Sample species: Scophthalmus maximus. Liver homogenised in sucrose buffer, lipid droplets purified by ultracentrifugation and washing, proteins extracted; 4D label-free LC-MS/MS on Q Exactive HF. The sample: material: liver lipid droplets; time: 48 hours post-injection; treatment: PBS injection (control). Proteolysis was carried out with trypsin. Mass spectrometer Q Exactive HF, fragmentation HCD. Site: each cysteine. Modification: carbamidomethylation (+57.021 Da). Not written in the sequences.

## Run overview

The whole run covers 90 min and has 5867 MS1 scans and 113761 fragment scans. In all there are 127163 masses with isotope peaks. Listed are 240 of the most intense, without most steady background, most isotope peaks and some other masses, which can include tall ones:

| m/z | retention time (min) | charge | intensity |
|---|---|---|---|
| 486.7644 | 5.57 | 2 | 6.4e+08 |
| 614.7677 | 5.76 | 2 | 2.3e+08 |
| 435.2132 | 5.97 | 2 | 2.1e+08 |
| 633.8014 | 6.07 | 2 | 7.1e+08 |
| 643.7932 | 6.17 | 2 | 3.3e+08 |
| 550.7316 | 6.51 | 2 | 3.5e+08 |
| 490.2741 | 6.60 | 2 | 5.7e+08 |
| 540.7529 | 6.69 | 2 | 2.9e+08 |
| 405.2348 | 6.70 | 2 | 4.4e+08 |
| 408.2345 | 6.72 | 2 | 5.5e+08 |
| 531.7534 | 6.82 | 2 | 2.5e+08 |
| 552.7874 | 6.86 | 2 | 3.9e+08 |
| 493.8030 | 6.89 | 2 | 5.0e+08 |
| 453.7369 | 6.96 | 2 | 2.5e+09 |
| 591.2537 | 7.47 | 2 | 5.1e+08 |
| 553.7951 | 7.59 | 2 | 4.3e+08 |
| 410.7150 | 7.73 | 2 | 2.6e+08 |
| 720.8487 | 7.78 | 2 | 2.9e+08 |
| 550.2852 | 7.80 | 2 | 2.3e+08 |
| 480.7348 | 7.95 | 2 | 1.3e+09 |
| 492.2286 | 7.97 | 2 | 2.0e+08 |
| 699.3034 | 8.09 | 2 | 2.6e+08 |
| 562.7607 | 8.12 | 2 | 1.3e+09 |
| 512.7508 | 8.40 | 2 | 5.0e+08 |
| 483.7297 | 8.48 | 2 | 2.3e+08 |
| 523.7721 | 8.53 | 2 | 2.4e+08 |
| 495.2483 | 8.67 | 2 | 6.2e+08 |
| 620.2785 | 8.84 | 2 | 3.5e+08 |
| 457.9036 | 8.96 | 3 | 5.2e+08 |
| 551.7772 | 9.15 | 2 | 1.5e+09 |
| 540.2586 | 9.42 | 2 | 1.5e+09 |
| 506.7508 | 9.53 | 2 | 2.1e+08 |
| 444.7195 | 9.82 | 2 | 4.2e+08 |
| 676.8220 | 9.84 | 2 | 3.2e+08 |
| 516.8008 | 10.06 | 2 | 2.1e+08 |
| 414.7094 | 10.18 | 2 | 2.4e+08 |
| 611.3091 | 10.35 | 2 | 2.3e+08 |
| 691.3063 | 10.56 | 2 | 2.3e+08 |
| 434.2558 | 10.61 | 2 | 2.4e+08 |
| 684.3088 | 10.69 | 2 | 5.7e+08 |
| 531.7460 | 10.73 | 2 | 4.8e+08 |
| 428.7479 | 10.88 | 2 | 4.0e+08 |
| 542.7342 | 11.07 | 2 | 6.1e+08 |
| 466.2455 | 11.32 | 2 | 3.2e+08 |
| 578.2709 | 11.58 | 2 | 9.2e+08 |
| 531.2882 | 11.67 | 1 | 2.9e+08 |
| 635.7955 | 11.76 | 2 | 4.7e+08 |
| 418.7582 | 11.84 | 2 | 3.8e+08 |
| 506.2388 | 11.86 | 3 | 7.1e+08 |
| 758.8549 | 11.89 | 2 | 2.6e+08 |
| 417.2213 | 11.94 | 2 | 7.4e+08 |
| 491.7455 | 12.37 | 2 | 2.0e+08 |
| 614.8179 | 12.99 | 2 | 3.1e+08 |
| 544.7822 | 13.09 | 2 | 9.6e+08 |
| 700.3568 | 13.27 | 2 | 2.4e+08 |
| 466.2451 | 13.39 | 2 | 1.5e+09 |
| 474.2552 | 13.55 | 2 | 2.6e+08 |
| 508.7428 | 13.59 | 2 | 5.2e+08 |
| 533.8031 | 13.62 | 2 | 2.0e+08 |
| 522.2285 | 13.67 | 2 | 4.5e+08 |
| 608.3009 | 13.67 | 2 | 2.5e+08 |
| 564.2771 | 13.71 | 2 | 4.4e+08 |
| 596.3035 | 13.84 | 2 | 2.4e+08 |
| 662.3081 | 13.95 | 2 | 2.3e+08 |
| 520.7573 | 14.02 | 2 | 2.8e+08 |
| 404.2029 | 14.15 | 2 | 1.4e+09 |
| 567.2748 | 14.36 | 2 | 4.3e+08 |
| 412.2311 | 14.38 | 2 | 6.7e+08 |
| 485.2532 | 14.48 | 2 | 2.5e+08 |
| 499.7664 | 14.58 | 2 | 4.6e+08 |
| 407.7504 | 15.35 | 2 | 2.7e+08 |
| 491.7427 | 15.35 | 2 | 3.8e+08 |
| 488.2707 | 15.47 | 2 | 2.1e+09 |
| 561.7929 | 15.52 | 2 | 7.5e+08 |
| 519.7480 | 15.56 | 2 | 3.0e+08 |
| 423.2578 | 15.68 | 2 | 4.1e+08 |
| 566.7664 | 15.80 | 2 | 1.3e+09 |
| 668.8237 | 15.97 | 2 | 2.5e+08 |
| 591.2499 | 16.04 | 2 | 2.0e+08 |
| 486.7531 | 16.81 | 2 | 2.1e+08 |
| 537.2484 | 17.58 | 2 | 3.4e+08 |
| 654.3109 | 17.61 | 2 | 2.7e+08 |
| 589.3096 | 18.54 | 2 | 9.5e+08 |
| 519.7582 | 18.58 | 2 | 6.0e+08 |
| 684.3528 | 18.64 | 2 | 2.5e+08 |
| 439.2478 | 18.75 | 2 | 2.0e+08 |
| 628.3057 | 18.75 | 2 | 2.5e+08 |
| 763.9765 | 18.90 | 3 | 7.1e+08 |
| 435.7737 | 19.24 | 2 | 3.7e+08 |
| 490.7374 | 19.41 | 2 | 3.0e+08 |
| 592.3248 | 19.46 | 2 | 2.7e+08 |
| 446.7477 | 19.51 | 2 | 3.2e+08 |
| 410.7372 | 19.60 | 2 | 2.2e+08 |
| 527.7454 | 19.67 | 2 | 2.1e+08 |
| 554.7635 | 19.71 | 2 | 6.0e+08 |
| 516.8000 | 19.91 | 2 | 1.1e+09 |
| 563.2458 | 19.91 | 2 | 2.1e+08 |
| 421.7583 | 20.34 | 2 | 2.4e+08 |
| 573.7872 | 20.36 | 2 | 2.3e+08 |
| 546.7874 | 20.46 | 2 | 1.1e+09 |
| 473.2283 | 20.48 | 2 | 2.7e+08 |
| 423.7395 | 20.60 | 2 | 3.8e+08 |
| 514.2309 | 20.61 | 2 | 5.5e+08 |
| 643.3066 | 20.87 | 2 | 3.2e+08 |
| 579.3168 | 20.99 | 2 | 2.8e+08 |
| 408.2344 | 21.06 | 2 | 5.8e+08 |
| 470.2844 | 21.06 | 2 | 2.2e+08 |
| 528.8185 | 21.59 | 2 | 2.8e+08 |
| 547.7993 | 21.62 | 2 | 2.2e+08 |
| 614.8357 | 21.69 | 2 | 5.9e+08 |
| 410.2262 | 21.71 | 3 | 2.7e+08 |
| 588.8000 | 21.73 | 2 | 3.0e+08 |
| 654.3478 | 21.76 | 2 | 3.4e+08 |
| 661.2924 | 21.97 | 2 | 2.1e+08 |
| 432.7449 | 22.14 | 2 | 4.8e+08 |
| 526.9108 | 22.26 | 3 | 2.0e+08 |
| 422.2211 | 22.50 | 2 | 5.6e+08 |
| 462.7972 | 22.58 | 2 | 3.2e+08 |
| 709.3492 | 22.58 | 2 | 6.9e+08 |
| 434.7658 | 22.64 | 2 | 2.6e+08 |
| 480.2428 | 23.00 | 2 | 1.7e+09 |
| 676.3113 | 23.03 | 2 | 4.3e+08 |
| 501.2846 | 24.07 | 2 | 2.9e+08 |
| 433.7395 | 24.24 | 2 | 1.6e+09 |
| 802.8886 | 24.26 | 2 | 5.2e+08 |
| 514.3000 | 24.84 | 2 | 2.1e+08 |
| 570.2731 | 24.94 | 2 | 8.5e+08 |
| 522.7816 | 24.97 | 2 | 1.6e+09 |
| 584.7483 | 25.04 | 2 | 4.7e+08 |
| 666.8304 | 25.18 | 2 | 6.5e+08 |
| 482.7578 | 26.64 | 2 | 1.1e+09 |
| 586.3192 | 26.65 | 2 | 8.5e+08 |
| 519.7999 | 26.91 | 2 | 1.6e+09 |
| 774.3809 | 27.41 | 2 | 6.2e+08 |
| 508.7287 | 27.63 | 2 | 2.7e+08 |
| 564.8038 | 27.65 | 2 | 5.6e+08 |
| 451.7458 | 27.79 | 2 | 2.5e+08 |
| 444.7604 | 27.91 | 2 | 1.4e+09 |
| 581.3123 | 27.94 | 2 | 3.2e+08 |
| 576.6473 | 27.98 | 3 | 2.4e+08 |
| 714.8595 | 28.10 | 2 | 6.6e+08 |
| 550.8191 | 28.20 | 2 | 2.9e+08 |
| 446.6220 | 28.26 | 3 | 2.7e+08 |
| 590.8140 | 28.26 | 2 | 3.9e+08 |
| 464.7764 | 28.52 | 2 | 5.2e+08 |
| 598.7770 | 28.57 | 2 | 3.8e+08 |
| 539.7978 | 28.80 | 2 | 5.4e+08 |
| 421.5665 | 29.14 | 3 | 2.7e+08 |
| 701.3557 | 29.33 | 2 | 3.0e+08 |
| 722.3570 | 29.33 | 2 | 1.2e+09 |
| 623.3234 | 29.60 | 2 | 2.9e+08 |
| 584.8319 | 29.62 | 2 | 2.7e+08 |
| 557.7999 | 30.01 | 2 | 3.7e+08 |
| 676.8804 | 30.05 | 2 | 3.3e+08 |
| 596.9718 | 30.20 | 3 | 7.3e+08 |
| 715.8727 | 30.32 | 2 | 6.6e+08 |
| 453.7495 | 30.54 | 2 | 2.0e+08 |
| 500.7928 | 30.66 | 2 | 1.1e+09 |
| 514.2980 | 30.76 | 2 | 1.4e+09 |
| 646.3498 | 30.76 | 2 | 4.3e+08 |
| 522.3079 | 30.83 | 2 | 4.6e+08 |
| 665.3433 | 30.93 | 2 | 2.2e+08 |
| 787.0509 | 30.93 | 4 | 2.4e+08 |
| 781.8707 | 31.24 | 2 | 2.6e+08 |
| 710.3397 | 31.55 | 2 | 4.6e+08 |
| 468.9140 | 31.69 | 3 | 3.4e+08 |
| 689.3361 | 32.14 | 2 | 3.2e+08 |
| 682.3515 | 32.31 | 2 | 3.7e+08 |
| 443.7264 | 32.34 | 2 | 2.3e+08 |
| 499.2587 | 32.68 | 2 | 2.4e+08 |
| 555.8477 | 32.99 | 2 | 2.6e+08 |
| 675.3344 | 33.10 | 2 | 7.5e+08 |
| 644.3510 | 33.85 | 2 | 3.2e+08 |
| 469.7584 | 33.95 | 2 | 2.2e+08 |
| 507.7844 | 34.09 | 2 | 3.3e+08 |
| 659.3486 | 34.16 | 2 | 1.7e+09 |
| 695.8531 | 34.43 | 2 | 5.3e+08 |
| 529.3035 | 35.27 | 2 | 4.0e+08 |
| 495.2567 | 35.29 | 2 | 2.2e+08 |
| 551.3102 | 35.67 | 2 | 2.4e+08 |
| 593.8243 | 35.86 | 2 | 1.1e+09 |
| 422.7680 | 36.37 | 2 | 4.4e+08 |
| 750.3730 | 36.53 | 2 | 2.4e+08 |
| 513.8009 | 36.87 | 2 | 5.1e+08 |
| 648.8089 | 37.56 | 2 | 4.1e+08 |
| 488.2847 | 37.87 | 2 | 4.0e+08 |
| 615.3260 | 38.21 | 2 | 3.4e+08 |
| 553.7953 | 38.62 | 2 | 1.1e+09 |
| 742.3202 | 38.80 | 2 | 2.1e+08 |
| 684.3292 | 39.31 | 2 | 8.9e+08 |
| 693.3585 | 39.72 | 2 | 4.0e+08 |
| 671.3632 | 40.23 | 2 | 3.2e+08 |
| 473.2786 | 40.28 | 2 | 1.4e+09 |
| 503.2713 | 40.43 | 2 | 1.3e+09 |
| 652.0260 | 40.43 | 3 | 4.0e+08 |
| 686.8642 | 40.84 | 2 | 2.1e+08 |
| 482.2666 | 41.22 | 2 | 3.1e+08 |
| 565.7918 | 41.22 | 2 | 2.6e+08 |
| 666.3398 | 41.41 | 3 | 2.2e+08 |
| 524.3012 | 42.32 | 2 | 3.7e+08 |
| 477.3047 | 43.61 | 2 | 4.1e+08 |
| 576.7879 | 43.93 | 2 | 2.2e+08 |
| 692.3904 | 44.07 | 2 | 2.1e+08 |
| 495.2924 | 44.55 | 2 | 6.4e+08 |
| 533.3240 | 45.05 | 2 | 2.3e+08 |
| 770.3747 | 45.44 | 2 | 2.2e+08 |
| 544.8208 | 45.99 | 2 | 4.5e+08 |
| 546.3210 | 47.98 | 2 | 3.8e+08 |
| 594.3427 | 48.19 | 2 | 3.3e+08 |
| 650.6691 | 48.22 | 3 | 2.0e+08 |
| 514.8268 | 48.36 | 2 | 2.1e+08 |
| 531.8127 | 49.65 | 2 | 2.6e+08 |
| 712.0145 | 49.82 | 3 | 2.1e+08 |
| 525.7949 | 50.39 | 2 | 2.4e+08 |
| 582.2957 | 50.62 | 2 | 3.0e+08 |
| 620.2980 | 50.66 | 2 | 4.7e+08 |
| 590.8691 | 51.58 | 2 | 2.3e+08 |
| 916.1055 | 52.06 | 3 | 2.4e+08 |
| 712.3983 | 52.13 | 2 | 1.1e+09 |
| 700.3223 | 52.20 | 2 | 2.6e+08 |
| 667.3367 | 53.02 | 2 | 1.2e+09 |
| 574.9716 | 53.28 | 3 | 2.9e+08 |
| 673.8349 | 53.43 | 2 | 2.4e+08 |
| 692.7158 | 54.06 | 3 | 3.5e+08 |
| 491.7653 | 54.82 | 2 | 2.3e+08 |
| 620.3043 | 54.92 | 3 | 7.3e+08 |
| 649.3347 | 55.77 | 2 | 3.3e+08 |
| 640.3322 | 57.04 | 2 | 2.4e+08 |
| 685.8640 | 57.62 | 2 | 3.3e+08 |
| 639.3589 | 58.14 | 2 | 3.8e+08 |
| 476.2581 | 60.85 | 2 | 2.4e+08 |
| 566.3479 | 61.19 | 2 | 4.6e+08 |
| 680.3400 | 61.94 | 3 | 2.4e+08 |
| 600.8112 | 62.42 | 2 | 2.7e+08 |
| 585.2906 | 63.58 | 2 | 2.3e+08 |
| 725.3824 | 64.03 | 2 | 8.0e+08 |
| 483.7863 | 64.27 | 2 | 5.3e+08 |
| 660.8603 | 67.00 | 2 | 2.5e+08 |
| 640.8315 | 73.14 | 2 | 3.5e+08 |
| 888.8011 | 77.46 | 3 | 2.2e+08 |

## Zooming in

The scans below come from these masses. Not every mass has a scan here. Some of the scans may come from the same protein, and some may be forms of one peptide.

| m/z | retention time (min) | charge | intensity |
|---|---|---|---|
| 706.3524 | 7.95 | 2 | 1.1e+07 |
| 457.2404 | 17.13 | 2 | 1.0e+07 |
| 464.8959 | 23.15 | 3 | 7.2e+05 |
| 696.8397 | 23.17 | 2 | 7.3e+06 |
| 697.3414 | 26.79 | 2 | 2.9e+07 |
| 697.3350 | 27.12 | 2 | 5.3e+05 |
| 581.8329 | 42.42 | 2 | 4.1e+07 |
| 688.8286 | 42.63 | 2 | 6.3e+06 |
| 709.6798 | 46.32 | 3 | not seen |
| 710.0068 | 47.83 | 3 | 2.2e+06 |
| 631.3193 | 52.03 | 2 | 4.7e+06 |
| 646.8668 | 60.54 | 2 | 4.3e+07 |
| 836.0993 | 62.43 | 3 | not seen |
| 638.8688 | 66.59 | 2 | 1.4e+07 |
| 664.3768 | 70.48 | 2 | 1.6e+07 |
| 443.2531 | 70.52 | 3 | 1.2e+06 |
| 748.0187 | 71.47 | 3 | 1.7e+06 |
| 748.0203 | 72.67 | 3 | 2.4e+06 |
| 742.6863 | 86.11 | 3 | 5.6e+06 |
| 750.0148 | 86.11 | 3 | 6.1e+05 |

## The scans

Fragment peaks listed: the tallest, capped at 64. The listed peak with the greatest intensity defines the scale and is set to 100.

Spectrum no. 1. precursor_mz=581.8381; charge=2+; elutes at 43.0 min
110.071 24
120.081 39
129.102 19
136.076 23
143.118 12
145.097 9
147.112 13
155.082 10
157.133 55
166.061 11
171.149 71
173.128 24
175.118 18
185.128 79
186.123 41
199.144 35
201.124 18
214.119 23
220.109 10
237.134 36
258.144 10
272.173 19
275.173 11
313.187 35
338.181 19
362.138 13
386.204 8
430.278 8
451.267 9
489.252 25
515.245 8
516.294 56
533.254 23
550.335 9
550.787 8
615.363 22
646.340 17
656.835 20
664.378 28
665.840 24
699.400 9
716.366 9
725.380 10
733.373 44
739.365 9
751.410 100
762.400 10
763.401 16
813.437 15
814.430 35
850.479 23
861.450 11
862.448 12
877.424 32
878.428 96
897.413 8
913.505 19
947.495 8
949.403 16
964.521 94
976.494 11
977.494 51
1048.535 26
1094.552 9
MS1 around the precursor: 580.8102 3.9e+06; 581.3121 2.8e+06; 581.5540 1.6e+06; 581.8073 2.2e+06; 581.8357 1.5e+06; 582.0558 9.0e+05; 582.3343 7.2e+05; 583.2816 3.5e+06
Likeliest peptide: VVNVSSFVGVR
Reliability: 90%
From: carbonyl reductase (NADPH) (F2P81_020717, A0A6A4RYL8)
Identified fragments: 175.118 [y1], 430.278 [y4], 664.378 [y6], 751.410 [y7], 850.479 [y8], 964.521 [y9], 199.144 [b2], 313.187 [b3], 947.495 [y9-NH3], 716.366 [b7-NH3], 171.149 [a2], 120.081 [imm. F]
Likely co-fragmented peptide: VHTIVVSVQHDDFISLEEQK [z=4] - 147.112 [y1], 237.134 [b2], 275.173 [y2], 338.181 [b3], 451.267 [b4], 533.254 [y4], 550.335 [b5], 646.340 [y5], 733.373 [y6]

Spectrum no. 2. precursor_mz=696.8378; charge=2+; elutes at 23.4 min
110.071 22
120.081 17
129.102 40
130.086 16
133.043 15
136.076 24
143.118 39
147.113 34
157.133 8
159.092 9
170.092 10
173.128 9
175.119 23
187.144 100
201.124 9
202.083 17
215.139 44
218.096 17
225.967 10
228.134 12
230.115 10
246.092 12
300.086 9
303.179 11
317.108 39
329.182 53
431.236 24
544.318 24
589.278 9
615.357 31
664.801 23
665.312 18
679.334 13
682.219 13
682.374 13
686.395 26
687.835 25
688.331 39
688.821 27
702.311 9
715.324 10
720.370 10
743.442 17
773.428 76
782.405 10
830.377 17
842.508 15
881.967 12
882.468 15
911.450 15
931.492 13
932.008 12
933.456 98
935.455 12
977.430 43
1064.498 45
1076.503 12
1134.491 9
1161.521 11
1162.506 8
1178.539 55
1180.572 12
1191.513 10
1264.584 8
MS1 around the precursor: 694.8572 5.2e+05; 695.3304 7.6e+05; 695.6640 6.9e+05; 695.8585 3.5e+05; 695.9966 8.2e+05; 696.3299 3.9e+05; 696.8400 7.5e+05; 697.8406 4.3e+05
Likeliest peptide: TLNMCSAALQQR
Reliability: 99%
From: carbonyl reductase (NADPH) (F2P81_020717, A0A6A4RYL8)
Identified fragments: 175.119 [y1], 303.179 [y2], 431.236 [y3], 544.318 [y4], 615.357 [y5], 686.395 [y6], 773.428 [y7], 933.456 [y8], 1064.498 [y9], 1178.539 [y10], 215.139 [b2], 329.182 [b3], 1161.521 [y10-NH3], 187.144 [a2], 687.835 [prec-H2O(2+)], 688.331 [prec-NH3(2+)], 218.096 [internal NM-CO], 228.134 [internal LN], 230.115 [internal SAA], 246.092 [internal NM], 133.043 [imm. C(cam)]
Likely co-fragmented peptide: SNDVFQDNYYK [z=2] - 147.113 [y1], 202.083 [b2], 317.108 [b3], 702.311 [y5], 977.430 [y7], 1076.503 [y8]

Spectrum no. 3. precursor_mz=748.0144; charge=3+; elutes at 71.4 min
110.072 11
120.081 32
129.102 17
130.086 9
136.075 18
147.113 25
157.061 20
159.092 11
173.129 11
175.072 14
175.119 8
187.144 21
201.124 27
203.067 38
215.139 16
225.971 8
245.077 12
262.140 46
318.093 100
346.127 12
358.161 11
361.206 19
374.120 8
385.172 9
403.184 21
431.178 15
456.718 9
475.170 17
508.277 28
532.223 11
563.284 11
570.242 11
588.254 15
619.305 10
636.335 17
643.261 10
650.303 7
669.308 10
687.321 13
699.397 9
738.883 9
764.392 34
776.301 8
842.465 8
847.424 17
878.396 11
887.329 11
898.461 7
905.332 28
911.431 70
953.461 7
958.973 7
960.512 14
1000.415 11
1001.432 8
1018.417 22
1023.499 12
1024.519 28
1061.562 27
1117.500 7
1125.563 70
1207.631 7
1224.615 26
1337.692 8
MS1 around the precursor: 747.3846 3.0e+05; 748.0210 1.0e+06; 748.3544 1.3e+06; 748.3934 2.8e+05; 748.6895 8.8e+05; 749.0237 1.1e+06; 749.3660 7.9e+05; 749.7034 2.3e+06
Likeliest peptide: SDDITEDELVTLM[Oxidation]QQFVDK
Reliability: 90%
From: carbonyl reductase (NADPH) (F2P81_020717, A0A6A4RYL8)
Identified fragments: 147.113 [y1], 262.140 [y2], 361.206 [y3], 508.277 [y4], 636.335 [y5], 764.392 [y6], 911.431 [y7], 1024.519 [y8], 1125.563 [y9], 563.284 [y9(2+)], 1224.615 [y10], 203.067 [b2], 318.093 [b3], 431.178 [b4], 532.223 [b5], 776.301 [b7], 905.332 [b8], 1018.417 [b9], 1117.500 [b10], 129.102 [y1-H2O], 130.086 [y1-NH3], 619.305 [y5-NH3], 960.512 [y8-CH4SO], 1061.562 [y9-CH4SO], 643.261 [b6-H2O], 887.329 [b8-H2O], 1000.415 [b9-H2O], 175.072 [a2], 403.184 [a4], 173.129 [internal VT-CO], 187.144 [internal IT-CO], 201.124 [internal VT], 215.139 [internal IT], 245.077 [internal ED], 346.127 [internal TED], 358.161 [internal DEL], 374.120 [internal EDE], 475.170 [internal TEDE], 120.081 [imm. F]

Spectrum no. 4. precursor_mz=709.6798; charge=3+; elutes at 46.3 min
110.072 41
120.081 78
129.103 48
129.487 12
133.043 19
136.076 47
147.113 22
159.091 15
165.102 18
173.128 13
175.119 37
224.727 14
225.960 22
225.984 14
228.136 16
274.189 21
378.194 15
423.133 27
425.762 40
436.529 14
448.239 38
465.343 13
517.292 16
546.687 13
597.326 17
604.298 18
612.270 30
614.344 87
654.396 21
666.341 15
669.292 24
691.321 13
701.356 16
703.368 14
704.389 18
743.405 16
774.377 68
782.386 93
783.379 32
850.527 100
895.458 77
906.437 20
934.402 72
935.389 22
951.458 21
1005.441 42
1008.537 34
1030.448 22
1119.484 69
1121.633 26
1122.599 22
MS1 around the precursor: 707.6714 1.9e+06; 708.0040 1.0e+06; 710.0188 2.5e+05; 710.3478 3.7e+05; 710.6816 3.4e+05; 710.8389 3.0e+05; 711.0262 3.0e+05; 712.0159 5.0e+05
Likeliest peptide: ERPNDGILLNACCPGWVR
Reliability: 99%
From: carbonyl reductase (NADPH) (F2P81_020717, A0A6A4RYL8)
Identified fragments: 175.119 [y1], 274.189 [y2], 517.292 [y4], 614.344 [y5], 774.377 [y6], 934.402 [y7], 1005.441 [y8], 1119.484 [y9], 612.270 [b5], 669.292 [b6], 782.386 [b7], 895.458 [b8], 448.239 [b8(2+)], 1008.537 [b9], 1122.599 [b10], 597.326 [b11(2+)], 228.136 [internal LN], 133.043 [imm. C(cam)], 159.091 [imm. W]

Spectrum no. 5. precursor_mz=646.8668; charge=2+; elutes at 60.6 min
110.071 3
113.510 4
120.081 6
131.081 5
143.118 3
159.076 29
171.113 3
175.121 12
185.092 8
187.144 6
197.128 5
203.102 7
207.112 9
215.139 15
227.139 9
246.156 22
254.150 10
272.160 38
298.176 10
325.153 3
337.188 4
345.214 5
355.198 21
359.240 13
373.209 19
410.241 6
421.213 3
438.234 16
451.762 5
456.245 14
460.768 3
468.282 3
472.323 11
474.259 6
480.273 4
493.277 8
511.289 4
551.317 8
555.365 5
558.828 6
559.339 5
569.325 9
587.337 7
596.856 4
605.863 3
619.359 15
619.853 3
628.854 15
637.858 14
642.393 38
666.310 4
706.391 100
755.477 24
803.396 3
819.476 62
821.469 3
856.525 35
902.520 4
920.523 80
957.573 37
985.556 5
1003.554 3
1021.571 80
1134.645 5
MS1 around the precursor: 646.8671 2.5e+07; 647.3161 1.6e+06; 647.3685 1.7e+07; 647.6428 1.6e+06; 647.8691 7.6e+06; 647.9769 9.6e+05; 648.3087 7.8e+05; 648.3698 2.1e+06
Likeliest peptide: TGLTTLSM[Oxidation]ILAR
Reliability: 99%
From: carbonyl reductase (NADPH) (F2P81_020717, A0A6A4RYL8)
Identified fragments: 175.121 [y1], 246.156 [y2], 359.240 [y3], 472.323 [y4], 619.359 [y5], 706.391 [y6], 819.476 [y7], 410.241 [y7(2+)], 920.523 [y8], 460.768 [y8(2+)], 1021.571 [y9], 511.289 [y9(2+)], 1134.645 [y10], 159.076 [b2], 272.160 [b3], 373.209 [b4], 474.259 [b5], 587.337 [b6], 555.365 [y5-CH4SO], 642.393 [y6-CH4SO], 755.477 [y7-CH4SO], 856.525 [y8-CH4SO], 902.520 [y8-H2O], 451.762 [y8-H2O(2+)], 957.573 [y9-CH4SO], 1003.554 [y9-H2O], 558.828 [y10-H2O(2+)], 254.150 [b3-H2O], 355.198 [b4-H2O], 456.245 [b5-H2O], 569.325 [b6-H2O], 803.396 [b8-H2O], 131.081 [a2], 345.214 [a4], 637.858 [prec-H2O(2+)], 143.118 [internal GL-CO], 171.113 [internal GL], 185.092 [internal TT-H2O], 187.144 [internal LT-CO], 197.128 [internal LT-H2O], 203.102 [internal TT], 215.139 [internal LT]

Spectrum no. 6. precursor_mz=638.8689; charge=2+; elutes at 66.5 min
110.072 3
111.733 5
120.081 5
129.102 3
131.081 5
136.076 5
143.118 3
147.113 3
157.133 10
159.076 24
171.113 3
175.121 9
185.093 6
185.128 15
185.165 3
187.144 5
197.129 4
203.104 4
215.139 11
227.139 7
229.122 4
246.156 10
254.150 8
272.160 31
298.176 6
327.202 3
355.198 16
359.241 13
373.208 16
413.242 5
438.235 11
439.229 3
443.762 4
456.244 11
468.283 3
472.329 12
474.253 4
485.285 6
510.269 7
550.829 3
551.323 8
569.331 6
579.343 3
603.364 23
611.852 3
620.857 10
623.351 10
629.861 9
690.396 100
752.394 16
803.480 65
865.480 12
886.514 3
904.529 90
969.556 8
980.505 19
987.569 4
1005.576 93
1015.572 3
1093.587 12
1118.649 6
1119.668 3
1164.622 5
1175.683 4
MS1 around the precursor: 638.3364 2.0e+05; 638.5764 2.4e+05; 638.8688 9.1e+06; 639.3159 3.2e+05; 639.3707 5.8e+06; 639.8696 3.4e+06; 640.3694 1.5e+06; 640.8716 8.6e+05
Against scan 5, the neutral mass is about 16.00 Da lighter. Shared peaks include scan 5's b2, b3, b4, b5, y1, y2, y3 and y4. Moved by the same mass: that scan's y5 to 603.364, y6 to 690.396, y7 to 803.480, y8 to 904.529, y9 to 1005.576.
Likeliest peptide: TGLTTLSMILAR
Reliability: 99%
From: carbonyl reductase (NADPH) (F2P81_020717, A0A6A4RYL8)
Identified fragments: 175.121 [y1], 246.156 [y2], 359.241 [y3], 472.329 [y4], 603.364 [y5], 690.396 [y6], 803.480 [y7], 904.529 [y8], 1005.576 [y9], 1175.683 [y11], 159.076 [b2], 272.160 [b3], 373.208 [b4], 474.253 [b5], 886.514 [y8-H2O], 443.762 [y8-H2O(2+)], 987.569 [y9-H2O], 550.829 [y10-H2O(2+)], 551.323 [y10-NH3(2+)], 579.343 [y11-H2O(2+)], 254.150 [b3-H2O], 355.198 [b4-H2O], 456.244 [b5-H2O], 569.331 [b6-H2O], 131.081 [a2], 629.861 [prec-H2O(2+)], 143.118 [internal GL-CO], 171.113 [internal GL], 185.093 [internal TT-H2O], 187.144 [internal LT-CO], 197.129 [internal LT-H2O], 203.104 [internal TT], 215.139 [internal LT]
Likely co-fragmented peptide: LALDLEIATYR [z=2] - 185.128 [b2], 413.242 [b4], 439.229 [y3], 510.269 [y4], 623.351 [y5], 752.394 [y6], 865.480 [y7], 980.505 [y8], 1093.587 [y9], 1164.622 [y10]

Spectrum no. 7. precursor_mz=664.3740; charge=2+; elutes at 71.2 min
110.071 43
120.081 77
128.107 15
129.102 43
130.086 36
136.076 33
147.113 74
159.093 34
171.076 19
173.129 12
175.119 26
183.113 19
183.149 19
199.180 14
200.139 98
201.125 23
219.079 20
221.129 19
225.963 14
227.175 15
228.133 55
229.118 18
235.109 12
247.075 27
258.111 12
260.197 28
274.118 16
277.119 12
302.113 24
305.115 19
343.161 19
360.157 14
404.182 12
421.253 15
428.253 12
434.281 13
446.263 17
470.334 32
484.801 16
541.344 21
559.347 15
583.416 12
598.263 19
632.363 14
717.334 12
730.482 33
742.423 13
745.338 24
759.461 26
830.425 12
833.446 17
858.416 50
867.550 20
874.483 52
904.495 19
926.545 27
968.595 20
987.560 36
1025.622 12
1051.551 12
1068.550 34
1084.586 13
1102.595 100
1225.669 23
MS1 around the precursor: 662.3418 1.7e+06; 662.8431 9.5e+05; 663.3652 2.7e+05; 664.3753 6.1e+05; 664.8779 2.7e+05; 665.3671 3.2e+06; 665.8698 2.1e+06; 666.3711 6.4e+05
Likeliest peptide: DMLTHFLPIIK
Reliability: 99%
From: carbonyl reductase (NADPH) (F2P81_020717, A0A6A4RYL8)
Identified fragments: 147.113 [y1], 260.197 [y2], 470.334 [y4], 583.416 [y5], 730.482 [y6], 867.550 [y7], 434.281 [y7(2+)], 968.595 [y8], 484.801 [y8(2+)], 541.344 [y9(2+)], 247.075 [b2], 360.157 [b3], 598.263 [b5], 745.338 [b6], 858.416 [b7], 1068.550 [b9], 129.102 [y1-H2O], 130.086 [y1-NH3], 219.079 [a2], 830.425 [a7], 110.071 [imm. H], 120.081 [imm. F]
Likely co-fragmented peptide: NLDLDSIIAEVK [z=2] - 228.133 [b2], 343.161 [b3], 446.263 [y4], 559.347 [y5], 759.461 [y7], 874.483 [y8], 1102.595 [y10]

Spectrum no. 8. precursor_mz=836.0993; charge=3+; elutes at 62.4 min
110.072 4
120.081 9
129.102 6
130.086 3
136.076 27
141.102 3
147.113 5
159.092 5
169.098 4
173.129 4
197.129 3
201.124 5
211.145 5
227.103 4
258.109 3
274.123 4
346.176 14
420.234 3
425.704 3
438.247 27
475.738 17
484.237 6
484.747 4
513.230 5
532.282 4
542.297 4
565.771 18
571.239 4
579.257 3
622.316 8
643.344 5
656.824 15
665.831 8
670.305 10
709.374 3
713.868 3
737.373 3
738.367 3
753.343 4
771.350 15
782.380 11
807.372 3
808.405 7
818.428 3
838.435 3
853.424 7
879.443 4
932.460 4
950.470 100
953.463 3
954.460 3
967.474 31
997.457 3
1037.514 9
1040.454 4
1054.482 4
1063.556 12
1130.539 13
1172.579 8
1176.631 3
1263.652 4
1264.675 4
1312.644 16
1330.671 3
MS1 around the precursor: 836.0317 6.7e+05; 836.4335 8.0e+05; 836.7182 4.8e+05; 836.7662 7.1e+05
Likeliest peptide: SPEEGAVTPVYLSLLPAGATDPHGK
Reliability: 90%
Other candidates: PSEEGAVTPVYLSLLPAGATDPHGK - 10%
From: carbonyl reductase (NADPH) (F2P81_020717, A0A6A4RYL8)
Identified fragments under the best match: 147.113 [y1], 438.247 [y4], 782.380 [y8], 853.424 [y9], 950.470 [y10], 475.738 [y10(2+)], 1063.556 [y11], 532.282 [y11(2+)], 1176.631 [y12], 571.239 [b6], 670.305 [b7], 771.350 [b8], 967.474 [b10], 1130.539 [b11], 129.102 [y1-H2O], 130.086 [y1-NH3], 420.234 [y4-H2O], 932.460 [y10-H2O], 753.343 [b8-H2O], 1312.644 [b13-H2O], 141.102 [internal PA-CO], 169.098 [internal PA], 173.129 [internal VT-CO], 197.129 [internal PV], 201.124 [internal VT], 211.145 [internal LP], 227.103 [internal PE], 258.109 [internal EGA], 513.230 [internal PAGATD], 110.072 [imm. H], 136.076 [imm. Y]

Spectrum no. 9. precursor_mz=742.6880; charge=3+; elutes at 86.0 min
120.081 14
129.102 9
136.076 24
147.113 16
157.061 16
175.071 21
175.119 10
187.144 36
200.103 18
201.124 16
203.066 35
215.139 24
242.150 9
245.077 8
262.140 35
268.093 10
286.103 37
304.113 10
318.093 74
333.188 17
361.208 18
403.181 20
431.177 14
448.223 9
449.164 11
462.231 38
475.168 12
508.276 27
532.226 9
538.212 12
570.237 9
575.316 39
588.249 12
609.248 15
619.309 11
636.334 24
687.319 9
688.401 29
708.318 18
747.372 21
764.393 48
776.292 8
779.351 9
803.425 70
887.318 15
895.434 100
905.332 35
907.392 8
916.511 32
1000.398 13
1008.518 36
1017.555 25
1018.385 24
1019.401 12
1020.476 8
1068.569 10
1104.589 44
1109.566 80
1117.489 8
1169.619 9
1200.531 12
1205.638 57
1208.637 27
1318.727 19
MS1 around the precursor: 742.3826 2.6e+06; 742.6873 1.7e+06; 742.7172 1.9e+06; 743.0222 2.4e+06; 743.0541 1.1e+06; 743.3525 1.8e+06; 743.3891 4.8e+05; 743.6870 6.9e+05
Compared with scan 3, this peptide measures about 15.98 Da lighter. The peaks in common include that scan's b8, b10, y1, y2, y3, y4, y5 and y6. Moved by the same mass: scan 3's y7 to 895.434, y8 to 1008.518, y9 to 1109.566, y10 to 1208.637.
Likeliest peptide: SDDITEDELVTLMQQFVDK
Reliability: 99%
From: carbonyl reductase (NADPH) (F2P81_020717, A0A6A4RYL8)
Identified fragments: 147.113 [y1], 262.140 [y2], 361.208 [y3], 508.276 [y4], 636.334 [y5], 764.393 [y6], 895.434 [y7], 448.223 [y7(2+)], 1008.518 [y8], 1109.566 [y9], 1208.637 [y10], 203.066 [b2], 318.093 [b3], 431.177 [b4], 532.226 [b5], 776.292 [b7], 905.332 [b8], 1117.489 [b10], 129.102 [y1-H2O], 619.309 [y5-NH3], 747.372 [y6-NH3], 887.318 [b8-H2O], 1200.531 [b11-H2O], 175.071 [a2], 403.181 [a4], 187.144 [internal IT-CO], 201.124 [internal VT], 215.139 [internal IT], 245.077 [internal ED], 475.168 [internal TEDE], 120.081 [imm. F]

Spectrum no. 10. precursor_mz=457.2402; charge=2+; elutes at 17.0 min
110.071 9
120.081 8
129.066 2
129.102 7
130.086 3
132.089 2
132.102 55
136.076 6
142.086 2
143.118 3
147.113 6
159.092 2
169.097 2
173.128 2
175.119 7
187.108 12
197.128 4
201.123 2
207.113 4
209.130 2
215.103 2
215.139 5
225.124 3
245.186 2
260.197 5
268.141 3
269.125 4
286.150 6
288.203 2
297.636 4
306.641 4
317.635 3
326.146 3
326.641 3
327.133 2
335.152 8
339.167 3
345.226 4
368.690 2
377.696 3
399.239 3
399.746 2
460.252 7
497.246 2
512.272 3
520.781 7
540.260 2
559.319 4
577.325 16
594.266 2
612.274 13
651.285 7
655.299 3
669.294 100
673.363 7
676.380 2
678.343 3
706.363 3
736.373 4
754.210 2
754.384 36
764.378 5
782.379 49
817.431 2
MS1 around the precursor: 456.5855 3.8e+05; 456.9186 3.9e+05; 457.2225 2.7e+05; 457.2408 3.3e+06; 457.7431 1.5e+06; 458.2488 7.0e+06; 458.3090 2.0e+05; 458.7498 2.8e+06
Relative to scan 4, this peptide measures about 1213.55 Da lighter. Shared peaks include scan 4's b5, b6 and b7.
Likeliest peptide: ERPNDGIL
Reliability: 98%
From: carbonyl reductase (NADPH) (F2P81_020717, A0A6A4RYL8)
Identified fragments: 132.102 [y1], 245.186 [y2], 286.150 [b2], 497.246 [b4], 612.274 [b5], 306.641 [b5(2+)], 669.294 [b6], 335.152 [b6(2+)], 782.379 [b7], 268.141 [b2-H2O], 269.125 [b2-NH3], 594.266 [b5-H2O], 297.636 [b5-H2O(2+)], 651.285 [b6-H2O], 326.146 [b6-H2O(2+)], 326.641 [b6-NH3(2+)], 754.384 [a7]

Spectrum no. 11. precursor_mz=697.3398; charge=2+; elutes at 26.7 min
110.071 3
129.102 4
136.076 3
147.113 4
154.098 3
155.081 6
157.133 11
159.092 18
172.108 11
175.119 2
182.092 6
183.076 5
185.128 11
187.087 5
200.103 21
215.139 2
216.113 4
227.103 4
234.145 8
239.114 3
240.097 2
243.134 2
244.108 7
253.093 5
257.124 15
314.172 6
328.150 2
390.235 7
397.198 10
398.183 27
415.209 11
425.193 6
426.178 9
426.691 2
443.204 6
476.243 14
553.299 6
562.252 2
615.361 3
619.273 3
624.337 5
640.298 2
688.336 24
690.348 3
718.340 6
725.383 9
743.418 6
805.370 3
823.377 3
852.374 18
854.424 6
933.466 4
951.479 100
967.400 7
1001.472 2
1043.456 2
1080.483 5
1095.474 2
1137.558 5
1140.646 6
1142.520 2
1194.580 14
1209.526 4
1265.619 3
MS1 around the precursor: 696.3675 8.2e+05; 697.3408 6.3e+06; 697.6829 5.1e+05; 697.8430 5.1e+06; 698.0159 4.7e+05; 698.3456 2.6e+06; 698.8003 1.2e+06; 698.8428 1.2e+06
Likeliest peptide: QAGWPETAYGVSK
Reliability: 99%
From: carbonyl reductase (NADPH) (F2P81_020717, A0A6A4RYL8)
Identified fragments: 147.113 [y1], 234.145 [y2], 390.235 [y4], 553.299 [y5], 624.337 [y6], 725.383 [y7], 854.424 [y8], 951.479 [y9], 476.243 [y9(2+)], 1137.558 [y10], 1194.580 [y11], 1265.619 [y12], 200.103 [b2], 257.124 [b3], 443.204 [b4], 129.102 [y1-H2O], 933.466 [y9-H2O], 182.092 [b2-H2O], 183.076 [b2-NH3], 239.114 [b3-H2O], 240.097 [b3-NH3], 425.193 [b4-H2O], 426.178 [b4-NH3], 823.377 [b8-H2O], 1043.456 [b10-H2O], 1142.520 [b11-H2O], 172.108 [a2], 415.209 [a4], 688.336 [prec-H2O(2+)], 216.113 [internal GW-CO], 227.103 [internal PE], 244.108 [internal GW], 328.150 [internal PET], 562.252 [internal PETAY], 619.273 [internal PETAYG], 136.076 [imm. Y], 159.092 [imm. W]

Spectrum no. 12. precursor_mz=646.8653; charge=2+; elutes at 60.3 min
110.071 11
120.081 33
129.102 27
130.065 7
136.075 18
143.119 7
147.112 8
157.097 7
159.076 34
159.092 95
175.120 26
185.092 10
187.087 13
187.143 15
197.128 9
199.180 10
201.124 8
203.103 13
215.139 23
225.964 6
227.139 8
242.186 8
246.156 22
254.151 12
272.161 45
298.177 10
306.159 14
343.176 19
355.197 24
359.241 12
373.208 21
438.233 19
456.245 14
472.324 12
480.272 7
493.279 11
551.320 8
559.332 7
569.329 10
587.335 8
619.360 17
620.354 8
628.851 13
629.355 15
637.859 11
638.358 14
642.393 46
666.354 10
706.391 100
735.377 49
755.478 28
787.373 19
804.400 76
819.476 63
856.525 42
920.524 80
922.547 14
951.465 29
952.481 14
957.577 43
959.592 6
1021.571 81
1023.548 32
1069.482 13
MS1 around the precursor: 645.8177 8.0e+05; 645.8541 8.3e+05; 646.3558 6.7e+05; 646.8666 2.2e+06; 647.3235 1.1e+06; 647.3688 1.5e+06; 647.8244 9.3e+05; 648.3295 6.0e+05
The same precursor as scan 5 and at about the same time. The peaks in common include that scan's y2, y3, y4, y5, y6, y7, y8 and y9.
Likeliest peptide: TGLTTLSM[Oxidation]ILAR
Reliability: 99%
From: carbonyl reductase (NADPH) (F2P81_020717, A0A6A4RYL8)
Identified fragments: 175.120 [y1], 246.156 [y2], 359.241 [y3], 472.324 [y4], 619.360 [y5], 706.391 [y6], 819.476 [y7], 920.524 [y8], 1021.571 [y9], 159.076 [b2], 272.161 [b3], 373.208 [b4], 587.335 [b6], 642.393 [y6-CH4SO], 755.478 [y7-CH4SO], 856.525 [y8-CH4SO], 957.577 [y9-CH4SO], 254.151 [b3-H2O], 355.197 [b4-H2O], 456.245 [b5-H2O], 569.329 [b6-H2O], 637.859 [prec-H2O(2+)], 638.358 [prec-NH3(2+)], 185.092 [internal TT-H2O], 187.143 [internal LT-CO], 197.128 [internal LT-H2O], 201.124 [internal LS], 203.103 [internal TT], 215.139 [internal LT]

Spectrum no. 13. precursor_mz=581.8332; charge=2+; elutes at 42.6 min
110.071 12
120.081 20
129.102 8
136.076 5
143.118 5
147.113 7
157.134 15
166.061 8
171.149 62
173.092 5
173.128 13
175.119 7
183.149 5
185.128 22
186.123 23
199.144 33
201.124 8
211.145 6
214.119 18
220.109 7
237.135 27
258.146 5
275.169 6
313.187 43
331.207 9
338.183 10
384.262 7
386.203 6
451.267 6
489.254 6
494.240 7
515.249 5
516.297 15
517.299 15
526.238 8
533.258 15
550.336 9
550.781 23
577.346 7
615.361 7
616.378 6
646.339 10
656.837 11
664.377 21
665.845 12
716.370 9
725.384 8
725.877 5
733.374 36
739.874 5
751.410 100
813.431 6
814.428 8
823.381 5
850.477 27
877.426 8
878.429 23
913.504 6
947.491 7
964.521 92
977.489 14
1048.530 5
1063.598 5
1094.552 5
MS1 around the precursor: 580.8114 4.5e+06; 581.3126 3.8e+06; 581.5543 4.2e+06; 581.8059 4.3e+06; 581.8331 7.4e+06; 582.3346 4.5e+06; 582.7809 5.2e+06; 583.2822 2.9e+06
Same precursor as scan 1 and at about the same time. The peaks in common include scan 1's b2, b3, y1, y6, y7, y8 and y9.
Likeliest peptide: VVNVSSFVGVR
Reliability: 99%
From: carbonyl reductase (NADPH) (F2P81_020717, A0A6A4RYL8)
Identified fragments: 175.119 [y1], 331.207 [y3], 577.346 [y5], 664.377 [y6], 751.410 [y7], 850.477 [y8], 964.521 [y9], 1063.598 [y10], 199.144 [b2], 313.187 [b3], 947.491 [y9-NH3], 171.149 [a2], 186.123 [internal VN-CO], 214.119 [internal VN], 120.081 [imm. F]
Likely co-fragmented peptide: VHTIVVSVQHDDFISLEEQK [z=4] - 147.113 [y1], 237.135 [b2], 275.169 [y2], 338.183 [b3], 451.267 [b4], 533.258 [y4], 550.336 [b5], 646.339 [y5], 733.374 [y6]

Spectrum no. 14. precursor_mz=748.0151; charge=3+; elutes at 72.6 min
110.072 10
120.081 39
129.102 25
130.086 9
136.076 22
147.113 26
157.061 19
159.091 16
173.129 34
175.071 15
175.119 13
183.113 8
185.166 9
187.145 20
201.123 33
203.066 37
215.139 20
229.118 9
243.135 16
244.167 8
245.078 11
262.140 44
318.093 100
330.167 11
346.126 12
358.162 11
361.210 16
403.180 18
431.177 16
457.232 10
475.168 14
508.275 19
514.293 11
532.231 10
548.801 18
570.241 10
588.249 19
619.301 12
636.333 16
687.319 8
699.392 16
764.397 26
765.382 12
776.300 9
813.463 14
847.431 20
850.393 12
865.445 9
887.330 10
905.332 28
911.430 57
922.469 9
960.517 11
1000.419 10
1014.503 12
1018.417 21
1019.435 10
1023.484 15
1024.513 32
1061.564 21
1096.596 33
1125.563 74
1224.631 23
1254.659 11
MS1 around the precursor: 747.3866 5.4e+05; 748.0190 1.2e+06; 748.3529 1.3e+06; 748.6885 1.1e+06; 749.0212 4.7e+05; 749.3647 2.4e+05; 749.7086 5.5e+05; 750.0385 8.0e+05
Same precursor as scan 3. Shared peaks include scan 3's y3, y4, y5, y6, y7, y8, y9 and y10.
Likeliest peptide: SDDITEDELVTLM[Oxidation]QQFVDK
Reliability: 90%
From: carbonyl reductase (NADPH) (F2P81_020717, A0A6A4RYL8)
Identified fragments: 147.113 [y1], 262.140 [y2], 361.210 [y3], 508.275 [y4], 636.333 [y5], 764.397 [y6], 911.430 [y7], 1024.513 [y8], 1125.563 [y9], 1224.631 [y10], 203.066 [b2], 318.093 [b3], 431.177 [b4], 532.231 [b5], 776.300 [b7], 905.332 [b8], 1018.417 [b9], 129.102 [y1-H2O], 130.086 [y1-NH3], 619.301 [y5-NH3], 847.431 [y7-CH4SO], 960.517 [y8-CH4SO], 1061.564 [y9-CH4SO], 887.330 [b8-H2O], 1000.419 [b9-H2O], 175.071 [a2], 403.180 [a4], 173.129 [internal VT-CO], 183.113 [internal VT-H2O], 187.145 [internal IT-CO], 201.123 [internal VT], 215.139 [internal IT], 229.118 [internal DI], 243.135 [internal EL], 245.078 [internal ED], 330.167 [internal DIT], 346.126 [internal TED], 358.162 [internal DEL], 457.232 [internal DELV], 475.168 [internal TEDE], 120.081 [imm. F]

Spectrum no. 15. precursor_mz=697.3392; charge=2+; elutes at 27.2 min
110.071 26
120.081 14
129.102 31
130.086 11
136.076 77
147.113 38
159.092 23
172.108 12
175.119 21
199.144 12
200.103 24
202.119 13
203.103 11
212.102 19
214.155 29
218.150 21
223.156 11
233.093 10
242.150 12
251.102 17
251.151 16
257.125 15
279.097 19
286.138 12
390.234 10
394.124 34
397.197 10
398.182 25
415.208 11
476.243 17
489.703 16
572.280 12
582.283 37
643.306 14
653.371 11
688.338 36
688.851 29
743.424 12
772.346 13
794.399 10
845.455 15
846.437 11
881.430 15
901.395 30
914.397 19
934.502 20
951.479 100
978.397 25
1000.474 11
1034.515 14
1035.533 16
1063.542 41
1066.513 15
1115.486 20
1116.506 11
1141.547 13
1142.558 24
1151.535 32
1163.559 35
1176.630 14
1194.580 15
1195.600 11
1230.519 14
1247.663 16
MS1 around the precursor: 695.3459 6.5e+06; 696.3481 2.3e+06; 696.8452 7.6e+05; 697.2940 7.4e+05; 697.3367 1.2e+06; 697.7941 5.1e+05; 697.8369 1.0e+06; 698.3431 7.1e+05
Same precursor as scan 11. Recurring here: that scan's b2, b3, y1, y4, y9, y9(2+) and y11.
Likeliest peptide: QAGWPETAYGVSK
Reliability: 90%
From: carbonyl reductase (NADPH) (F2P81_020717, A0A6A4RYL8)
Identified fragments: 147.113 [y1], 390.234 [y4], 951.479 [y9], 476.243 [y9(2+)], 1194.580 [y11], 200.103 [b2], 257.125 [b3], 129.102 [y1-H2O], 130.086 [y1-NH3], 172.108 [a2], 688.338 [prec-H2O(2+)], 136.076 [imm. Y], 159.092 [imm. W]

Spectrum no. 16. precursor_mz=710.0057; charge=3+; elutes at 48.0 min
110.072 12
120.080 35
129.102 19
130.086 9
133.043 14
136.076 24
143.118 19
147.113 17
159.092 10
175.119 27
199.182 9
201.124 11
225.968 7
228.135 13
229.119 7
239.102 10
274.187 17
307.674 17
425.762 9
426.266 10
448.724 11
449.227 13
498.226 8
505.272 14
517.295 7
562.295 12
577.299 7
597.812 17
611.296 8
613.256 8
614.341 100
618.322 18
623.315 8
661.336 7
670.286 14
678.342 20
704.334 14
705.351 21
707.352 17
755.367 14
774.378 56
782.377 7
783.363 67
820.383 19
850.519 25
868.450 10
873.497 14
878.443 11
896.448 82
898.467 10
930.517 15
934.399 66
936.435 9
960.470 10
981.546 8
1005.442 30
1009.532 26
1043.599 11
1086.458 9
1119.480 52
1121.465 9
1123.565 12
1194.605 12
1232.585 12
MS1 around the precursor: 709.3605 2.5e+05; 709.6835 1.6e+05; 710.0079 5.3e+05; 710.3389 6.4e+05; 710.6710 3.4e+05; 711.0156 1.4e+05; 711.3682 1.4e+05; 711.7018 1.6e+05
Against scan 4, this peptide measures about 0.98 Da heavier. Recurring here: scan 4's y1, y2, y4, y5, y6, y7, y8 and y9. Shifted by that mass, divided by the ion's charge: scan 4's b5 to 613.256, b7 to 783.363, b8 to 896.448, b8(2+) to 448.724, b9 to 1009.532.
Likeliest peptide: ERPN[Deamidated]DGILLNACCPGWVR
Reliability: 95%
From: carbonyl reductase (NADPH) (F2P81_020717, A0A6A4RYL8)
Identified fragments: 175.119 [y1], 274.187 [y2], 517.295 [y4], 614.341 [y5], 307.674 [y5(2+)], 774.378 [y6], 934.399 [y7], 1005.442 [y8], 1119.480 [y9], 1232.585 [y10], 498.226 [b4], 613.256 [b5], 670.286 [b6], 783.363 [b7], 896.448 [b8], 448.724 [b8(2+)], 1009.532 [b9], 505.272 [b9(2+)], 1123.565 [b10], 562.295 [b10(2+)], 1194.605 [b11], 597.812 [b11(2+)], 878.443 [b8-H2O], 755.367 [a7], 868.450 [a8], 704.334 [prec-NH3(3+)], 228.135 [internal LN], 133.043 [imm. C(cam)], 159.092 [imm. W], 449.227 [b8(2+) isotope]

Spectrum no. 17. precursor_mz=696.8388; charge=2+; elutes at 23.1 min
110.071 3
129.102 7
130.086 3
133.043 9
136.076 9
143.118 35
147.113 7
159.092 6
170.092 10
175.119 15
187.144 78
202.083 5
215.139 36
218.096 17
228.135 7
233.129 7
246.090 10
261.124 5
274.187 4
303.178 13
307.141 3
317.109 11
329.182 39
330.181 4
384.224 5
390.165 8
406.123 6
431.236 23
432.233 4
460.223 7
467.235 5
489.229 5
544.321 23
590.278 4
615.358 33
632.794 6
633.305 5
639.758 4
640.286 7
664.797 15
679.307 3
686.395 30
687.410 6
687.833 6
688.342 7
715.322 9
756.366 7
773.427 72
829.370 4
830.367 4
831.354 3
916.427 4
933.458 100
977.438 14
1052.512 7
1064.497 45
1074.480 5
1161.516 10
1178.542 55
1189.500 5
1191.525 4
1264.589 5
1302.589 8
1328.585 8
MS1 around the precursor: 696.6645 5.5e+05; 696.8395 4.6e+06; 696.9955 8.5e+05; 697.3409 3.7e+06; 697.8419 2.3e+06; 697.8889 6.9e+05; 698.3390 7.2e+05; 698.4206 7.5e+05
Same precursor as scan 2 and at about the same time. Recurring here: that scan's y3, y4, y5, y6, y7, y8, y9 and y10.
Likeliest peptide: TLNMCSAALQQR
Reliability: 99%
From: carbonyl reductase (NADPH) (F2P81_020717, A0A6A4RYL8)
Identified fragments: 175.119 [y1], 303.178 [y2], 431.236 [y3], 544.321 [y4], 615.358 [y5], 686.395 [y6], 773.427 [y7], 933.458 [y8], 467.235 [y8(2+)], 1064.497 [y9], 1178.542 [y10], 215.139 [b2], 329.182 [b3], 460.223 [b4], 916.427 [y8-NH3], 1161.516 [y10-NH3], 831.354 [b8-H2O], 187.144 [a2], 687.833 [prec-H2O(2+)], 218.096 [internal NM-CO], 228.135 [internal LN], 246.090 [internal NM], 384.224 [internal AALQ], 406.123 [internal NMC], 133.043 [imm. C(cam)]
Likely co-fragmented peptide: SNDVFQDNYYK [z=2] - 147.113 [y1], 202.083 [b2], 317.109 [b3], 830.367 [y6], 977.438 [y7], 1191.525 [y9]

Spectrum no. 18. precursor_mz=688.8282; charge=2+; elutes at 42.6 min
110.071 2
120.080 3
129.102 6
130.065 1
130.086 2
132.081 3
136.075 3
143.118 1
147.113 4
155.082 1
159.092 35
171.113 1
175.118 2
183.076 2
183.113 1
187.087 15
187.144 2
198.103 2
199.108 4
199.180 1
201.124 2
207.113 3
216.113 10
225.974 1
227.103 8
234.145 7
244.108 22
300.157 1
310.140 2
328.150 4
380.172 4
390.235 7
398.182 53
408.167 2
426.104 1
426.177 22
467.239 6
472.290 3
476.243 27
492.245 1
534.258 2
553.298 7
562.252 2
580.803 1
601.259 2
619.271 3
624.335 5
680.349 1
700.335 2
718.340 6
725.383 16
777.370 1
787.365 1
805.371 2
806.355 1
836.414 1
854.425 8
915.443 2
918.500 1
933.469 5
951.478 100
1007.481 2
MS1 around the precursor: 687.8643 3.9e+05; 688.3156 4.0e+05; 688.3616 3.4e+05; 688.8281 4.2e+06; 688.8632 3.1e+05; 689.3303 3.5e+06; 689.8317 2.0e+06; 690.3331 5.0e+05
Compared with scan 15, the neutral mass is about 17.02 Da lighter. Recurring here: that scan's y1, y4, y9 and y9(2+). Moved by the same mass: that scan's b2 to 183.076.
Likeliest peptide: [Gln->pyro-Glu]-QAGWPETAYGVSK
Reliability: 99%
From: carbonyl reductase (NADPH) (F2P81_020717, A0A6A4RYL8)
Identified fragments: 147.113 [y1], 234.145 [y2], 390.235 [y4], 553.298 [y5], 624.335 [y6], 725.383 [y7], 854.425 [y8], 951.478 [y9], 476.243 [y9(2+)], 183.076 [b2], 426.177 [b4], 129.102 [y1-H2O], 130.086 [y1-NH3], 836.414 [y8-H2O], 933.469 [y9-H2O], 467.239 [y9-H2O(2+)], 408.167 [b4-H2O], 155.082 [a2], 398.182 [a4], 199.108 [internal PE-CO], 216.113 [internal GW-CO], 227.103 [internal PE], 244.108 [internal GW], 310.140 [internal PET-H2O], 328.150 [internal PET], 562.252 [internal PETAY], 619.271 [internal PETAYG], 136.075 [imm. Y], 159.092 [imm. W]

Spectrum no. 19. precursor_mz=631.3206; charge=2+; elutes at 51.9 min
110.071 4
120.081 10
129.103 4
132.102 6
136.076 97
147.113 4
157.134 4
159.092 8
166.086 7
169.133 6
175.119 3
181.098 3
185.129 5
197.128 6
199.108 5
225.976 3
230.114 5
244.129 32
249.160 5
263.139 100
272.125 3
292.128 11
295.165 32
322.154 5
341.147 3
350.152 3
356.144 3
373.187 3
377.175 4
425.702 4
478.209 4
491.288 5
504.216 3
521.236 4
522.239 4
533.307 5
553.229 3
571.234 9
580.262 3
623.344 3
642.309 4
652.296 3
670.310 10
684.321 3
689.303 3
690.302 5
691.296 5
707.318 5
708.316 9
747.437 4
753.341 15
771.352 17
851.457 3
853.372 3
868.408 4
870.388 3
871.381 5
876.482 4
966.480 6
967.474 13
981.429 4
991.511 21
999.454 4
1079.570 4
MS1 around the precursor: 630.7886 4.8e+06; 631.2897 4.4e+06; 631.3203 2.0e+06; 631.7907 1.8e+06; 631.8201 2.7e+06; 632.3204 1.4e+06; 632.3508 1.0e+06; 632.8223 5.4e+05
Compared with scan 8, the neutral mass is about 1244.65 Da lighter. The peaks in common include scan 8's b6, b7, b8 and b10.
Likeliest peptide: SPEEGAVTPVYL
Reliability: 99%
From: carbonyl reductase (NADPH) (F2P81_020717, A0A6A4RYL8)
Identified fragments: 132.102 [y1], 295.165 [y2], 491.288 [y4], 571.234 [b6], 670.310 [b7], 771.352 [b8], 868.408 [b9], 967.474 [b10], 553.229 [b6-H2O], 652.296 [b7-H2O], 753.341 [b8-H2O], 642.309 [a7], 356.144 [internal PEE], 136.076 [imm. Y]

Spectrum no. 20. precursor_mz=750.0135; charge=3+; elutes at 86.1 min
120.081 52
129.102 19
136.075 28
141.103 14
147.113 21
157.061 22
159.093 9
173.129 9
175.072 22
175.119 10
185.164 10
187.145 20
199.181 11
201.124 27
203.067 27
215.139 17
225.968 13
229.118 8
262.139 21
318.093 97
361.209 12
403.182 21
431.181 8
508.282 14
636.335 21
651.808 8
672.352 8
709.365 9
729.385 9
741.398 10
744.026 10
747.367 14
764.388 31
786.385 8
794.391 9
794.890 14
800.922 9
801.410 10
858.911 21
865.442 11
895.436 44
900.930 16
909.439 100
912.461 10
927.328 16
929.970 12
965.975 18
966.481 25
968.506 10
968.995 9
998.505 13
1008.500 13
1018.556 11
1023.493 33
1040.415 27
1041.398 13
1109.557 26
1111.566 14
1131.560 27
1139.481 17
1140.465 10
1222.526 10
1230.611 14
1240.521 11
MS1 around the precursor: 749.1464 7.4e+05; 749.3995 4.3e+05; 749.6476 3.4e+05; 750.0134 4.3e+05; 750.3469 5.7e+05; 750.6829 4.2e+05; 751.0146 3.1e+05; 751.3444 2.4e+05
Compared with scan 9, the neutral mass is about 21.98 Da heavier. Shared peaks include that scan's y2, y3, y4, y5, y6, y7, y8 and y9. Shifted by that mass: that scan's b8 to 927.328, b10 to 1139.481.
Likeliest peptide: SDDITEDELVTLMQQFVDK, carrying a sodium ion in place of a proton (+21.982 Da) at an undetermined site
Reliability: 90%
From: carbonyl reductase (NADPH) (F2P81_020717, A0A6A4RYL8)
Identified fragments: 147.113 [y1], 262.139 [y2], 361.209 [y3], 508.282 [y4], 636.335 [y5], 764.388 [y6], 895.436 [y7], 1008.500 [y8], 1109.557 [y9], 794.391 [y13(2+)], 858.911 [y14(2+)], 909.439 [y15(2+)], 965.975 [y16(2+)], 1023.493 [y17(2+)], 203.067 [b2], 318.093 [b3], 431.181 [b4], 927.328 [b8], 1040.415 [b9], 1139.481 [b10], 1240.521 [b11], 129.102 [y1-H2O], 747.367 [y6-NH3], 900.930 [y15-NH3(2+)], 1222.526 [b11-H2O], 175.072 [a2], 403.182 [a4], 173.129 [internal VT-CO], 187.145 [internal IT-CO], 201.124 [internal VT], 215.139 [internal IT], 229.118 [internal DI], 120.081 [imm. F], 794.890 [y13(2+) isotope], 966.481 [y16(2+) isotope]

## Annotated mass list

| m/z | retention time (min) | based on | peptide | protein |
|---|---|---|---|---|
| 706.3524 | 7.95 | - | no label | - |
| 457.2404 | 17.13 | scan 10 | ERPNDGIL | carbonyl reductase (NADPH) (A0A6A4RYL8) |
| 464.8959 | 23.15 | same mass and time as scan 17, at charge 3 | TLNMCSAALQQR | carbonyl reductase (NADPH) (A0A6A4RYL8) |
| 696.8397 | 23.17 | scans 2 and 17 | TLNMCSAALQQR | carbonyl reductase (NADPH) (A0A6A4RYL8) |
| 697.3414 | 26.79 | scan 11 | QAGWPETAYGVSK | carbonyl reductase (NADPH) (A0A6A4RYL8) |
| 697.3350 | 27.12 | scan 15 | QAGWPETAYGVSK | carbonyl reductase (NADPH) (A0A6A4RYL8) |
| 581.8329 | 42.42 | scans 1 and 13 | VVNVSSFVGVR | carbonyl reductase (NADPH) (A0A6A4RYL8) |
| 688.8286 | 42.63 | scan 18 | [Gln->pyro-Glu]-QAGWPETAYGVSK | carbonyl reductase (NADPH) (A0A6A4RYL8) |
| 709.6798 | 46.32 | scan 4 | ERPNDGILLNACCPGWVR | carbonyl reductase (NADPH) (A0A6A4RYL8) |
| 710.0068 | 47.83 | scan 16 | ERPN[Deamidated]DGILLNACCPGWVR | carbonyl reductase (NADPH) (A0A6A4RYL8) |
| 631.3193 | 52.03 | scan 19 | SPEEGAVTPVYL | carbonyl reductase (NADPH) (A0A6A4RYL8) |
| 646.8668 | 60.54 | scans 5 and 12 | TGLTTLSM[Oxidation]ILAR | carbonyl reductase (NADPH) (A0A6A4RYL8) |
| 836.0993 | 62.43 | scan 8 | SPEEGAVTPVYLSLLPAGATDPHGK | carbonyl reductase (NADPH) (A0A6A4RYL8) |
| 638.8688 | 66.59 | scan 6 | TGLTTLSMILAR | carbonyl reductase (NADPH) (A0A6A4RYL8) |
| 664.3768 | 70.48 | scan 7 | DMLTHFLPIIK | carbonyl reductase (NADPH) (A0A6A4RYL8) |
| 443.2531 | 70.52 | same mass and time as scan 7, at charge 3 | DMLTHFLPIIK | carbonyl reductase (NADPH) (A0A6A4RYL8) |
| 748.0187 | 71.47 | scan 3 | SDDITEDELVTLM[Oxidation]QQFVDK | carbonyl reductase (NADPH) (A0A6A4RYL8) |
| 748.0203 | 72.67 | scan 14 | SDDITEDELVTLM[Oxidation]QQFVDK | carbonyl reductase (NADPH) (A0A6A4RYL8) |
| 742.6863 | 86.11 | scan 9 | SDDITEDELVTLMQQFVDK | carbonyl reductase (NADPH) (A0A6A4RYL8) |
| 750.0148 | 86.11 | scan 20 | SDDITEDELVTLMQQFVDK, carrying a sodium ion in place of a proton (+21.982 Da) at an undetermined site | carbonyl reductase (NADPH) (A0A6A4RYL8) |

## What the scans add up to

- Scans 1, 2, 3, 4, 5, 6, 7, 8, 9, 10, 11, 12, 13, 14, 15, 16, 17, 18, 19 and 20: 10 peptides of carbonyl reductase (NADPH) (F2P81_020717, A0A6A4RYL8). These scans cover residues 118-128, 133-155, 158-176, 184-208, 213-230 and 241-265 of its 598 residues.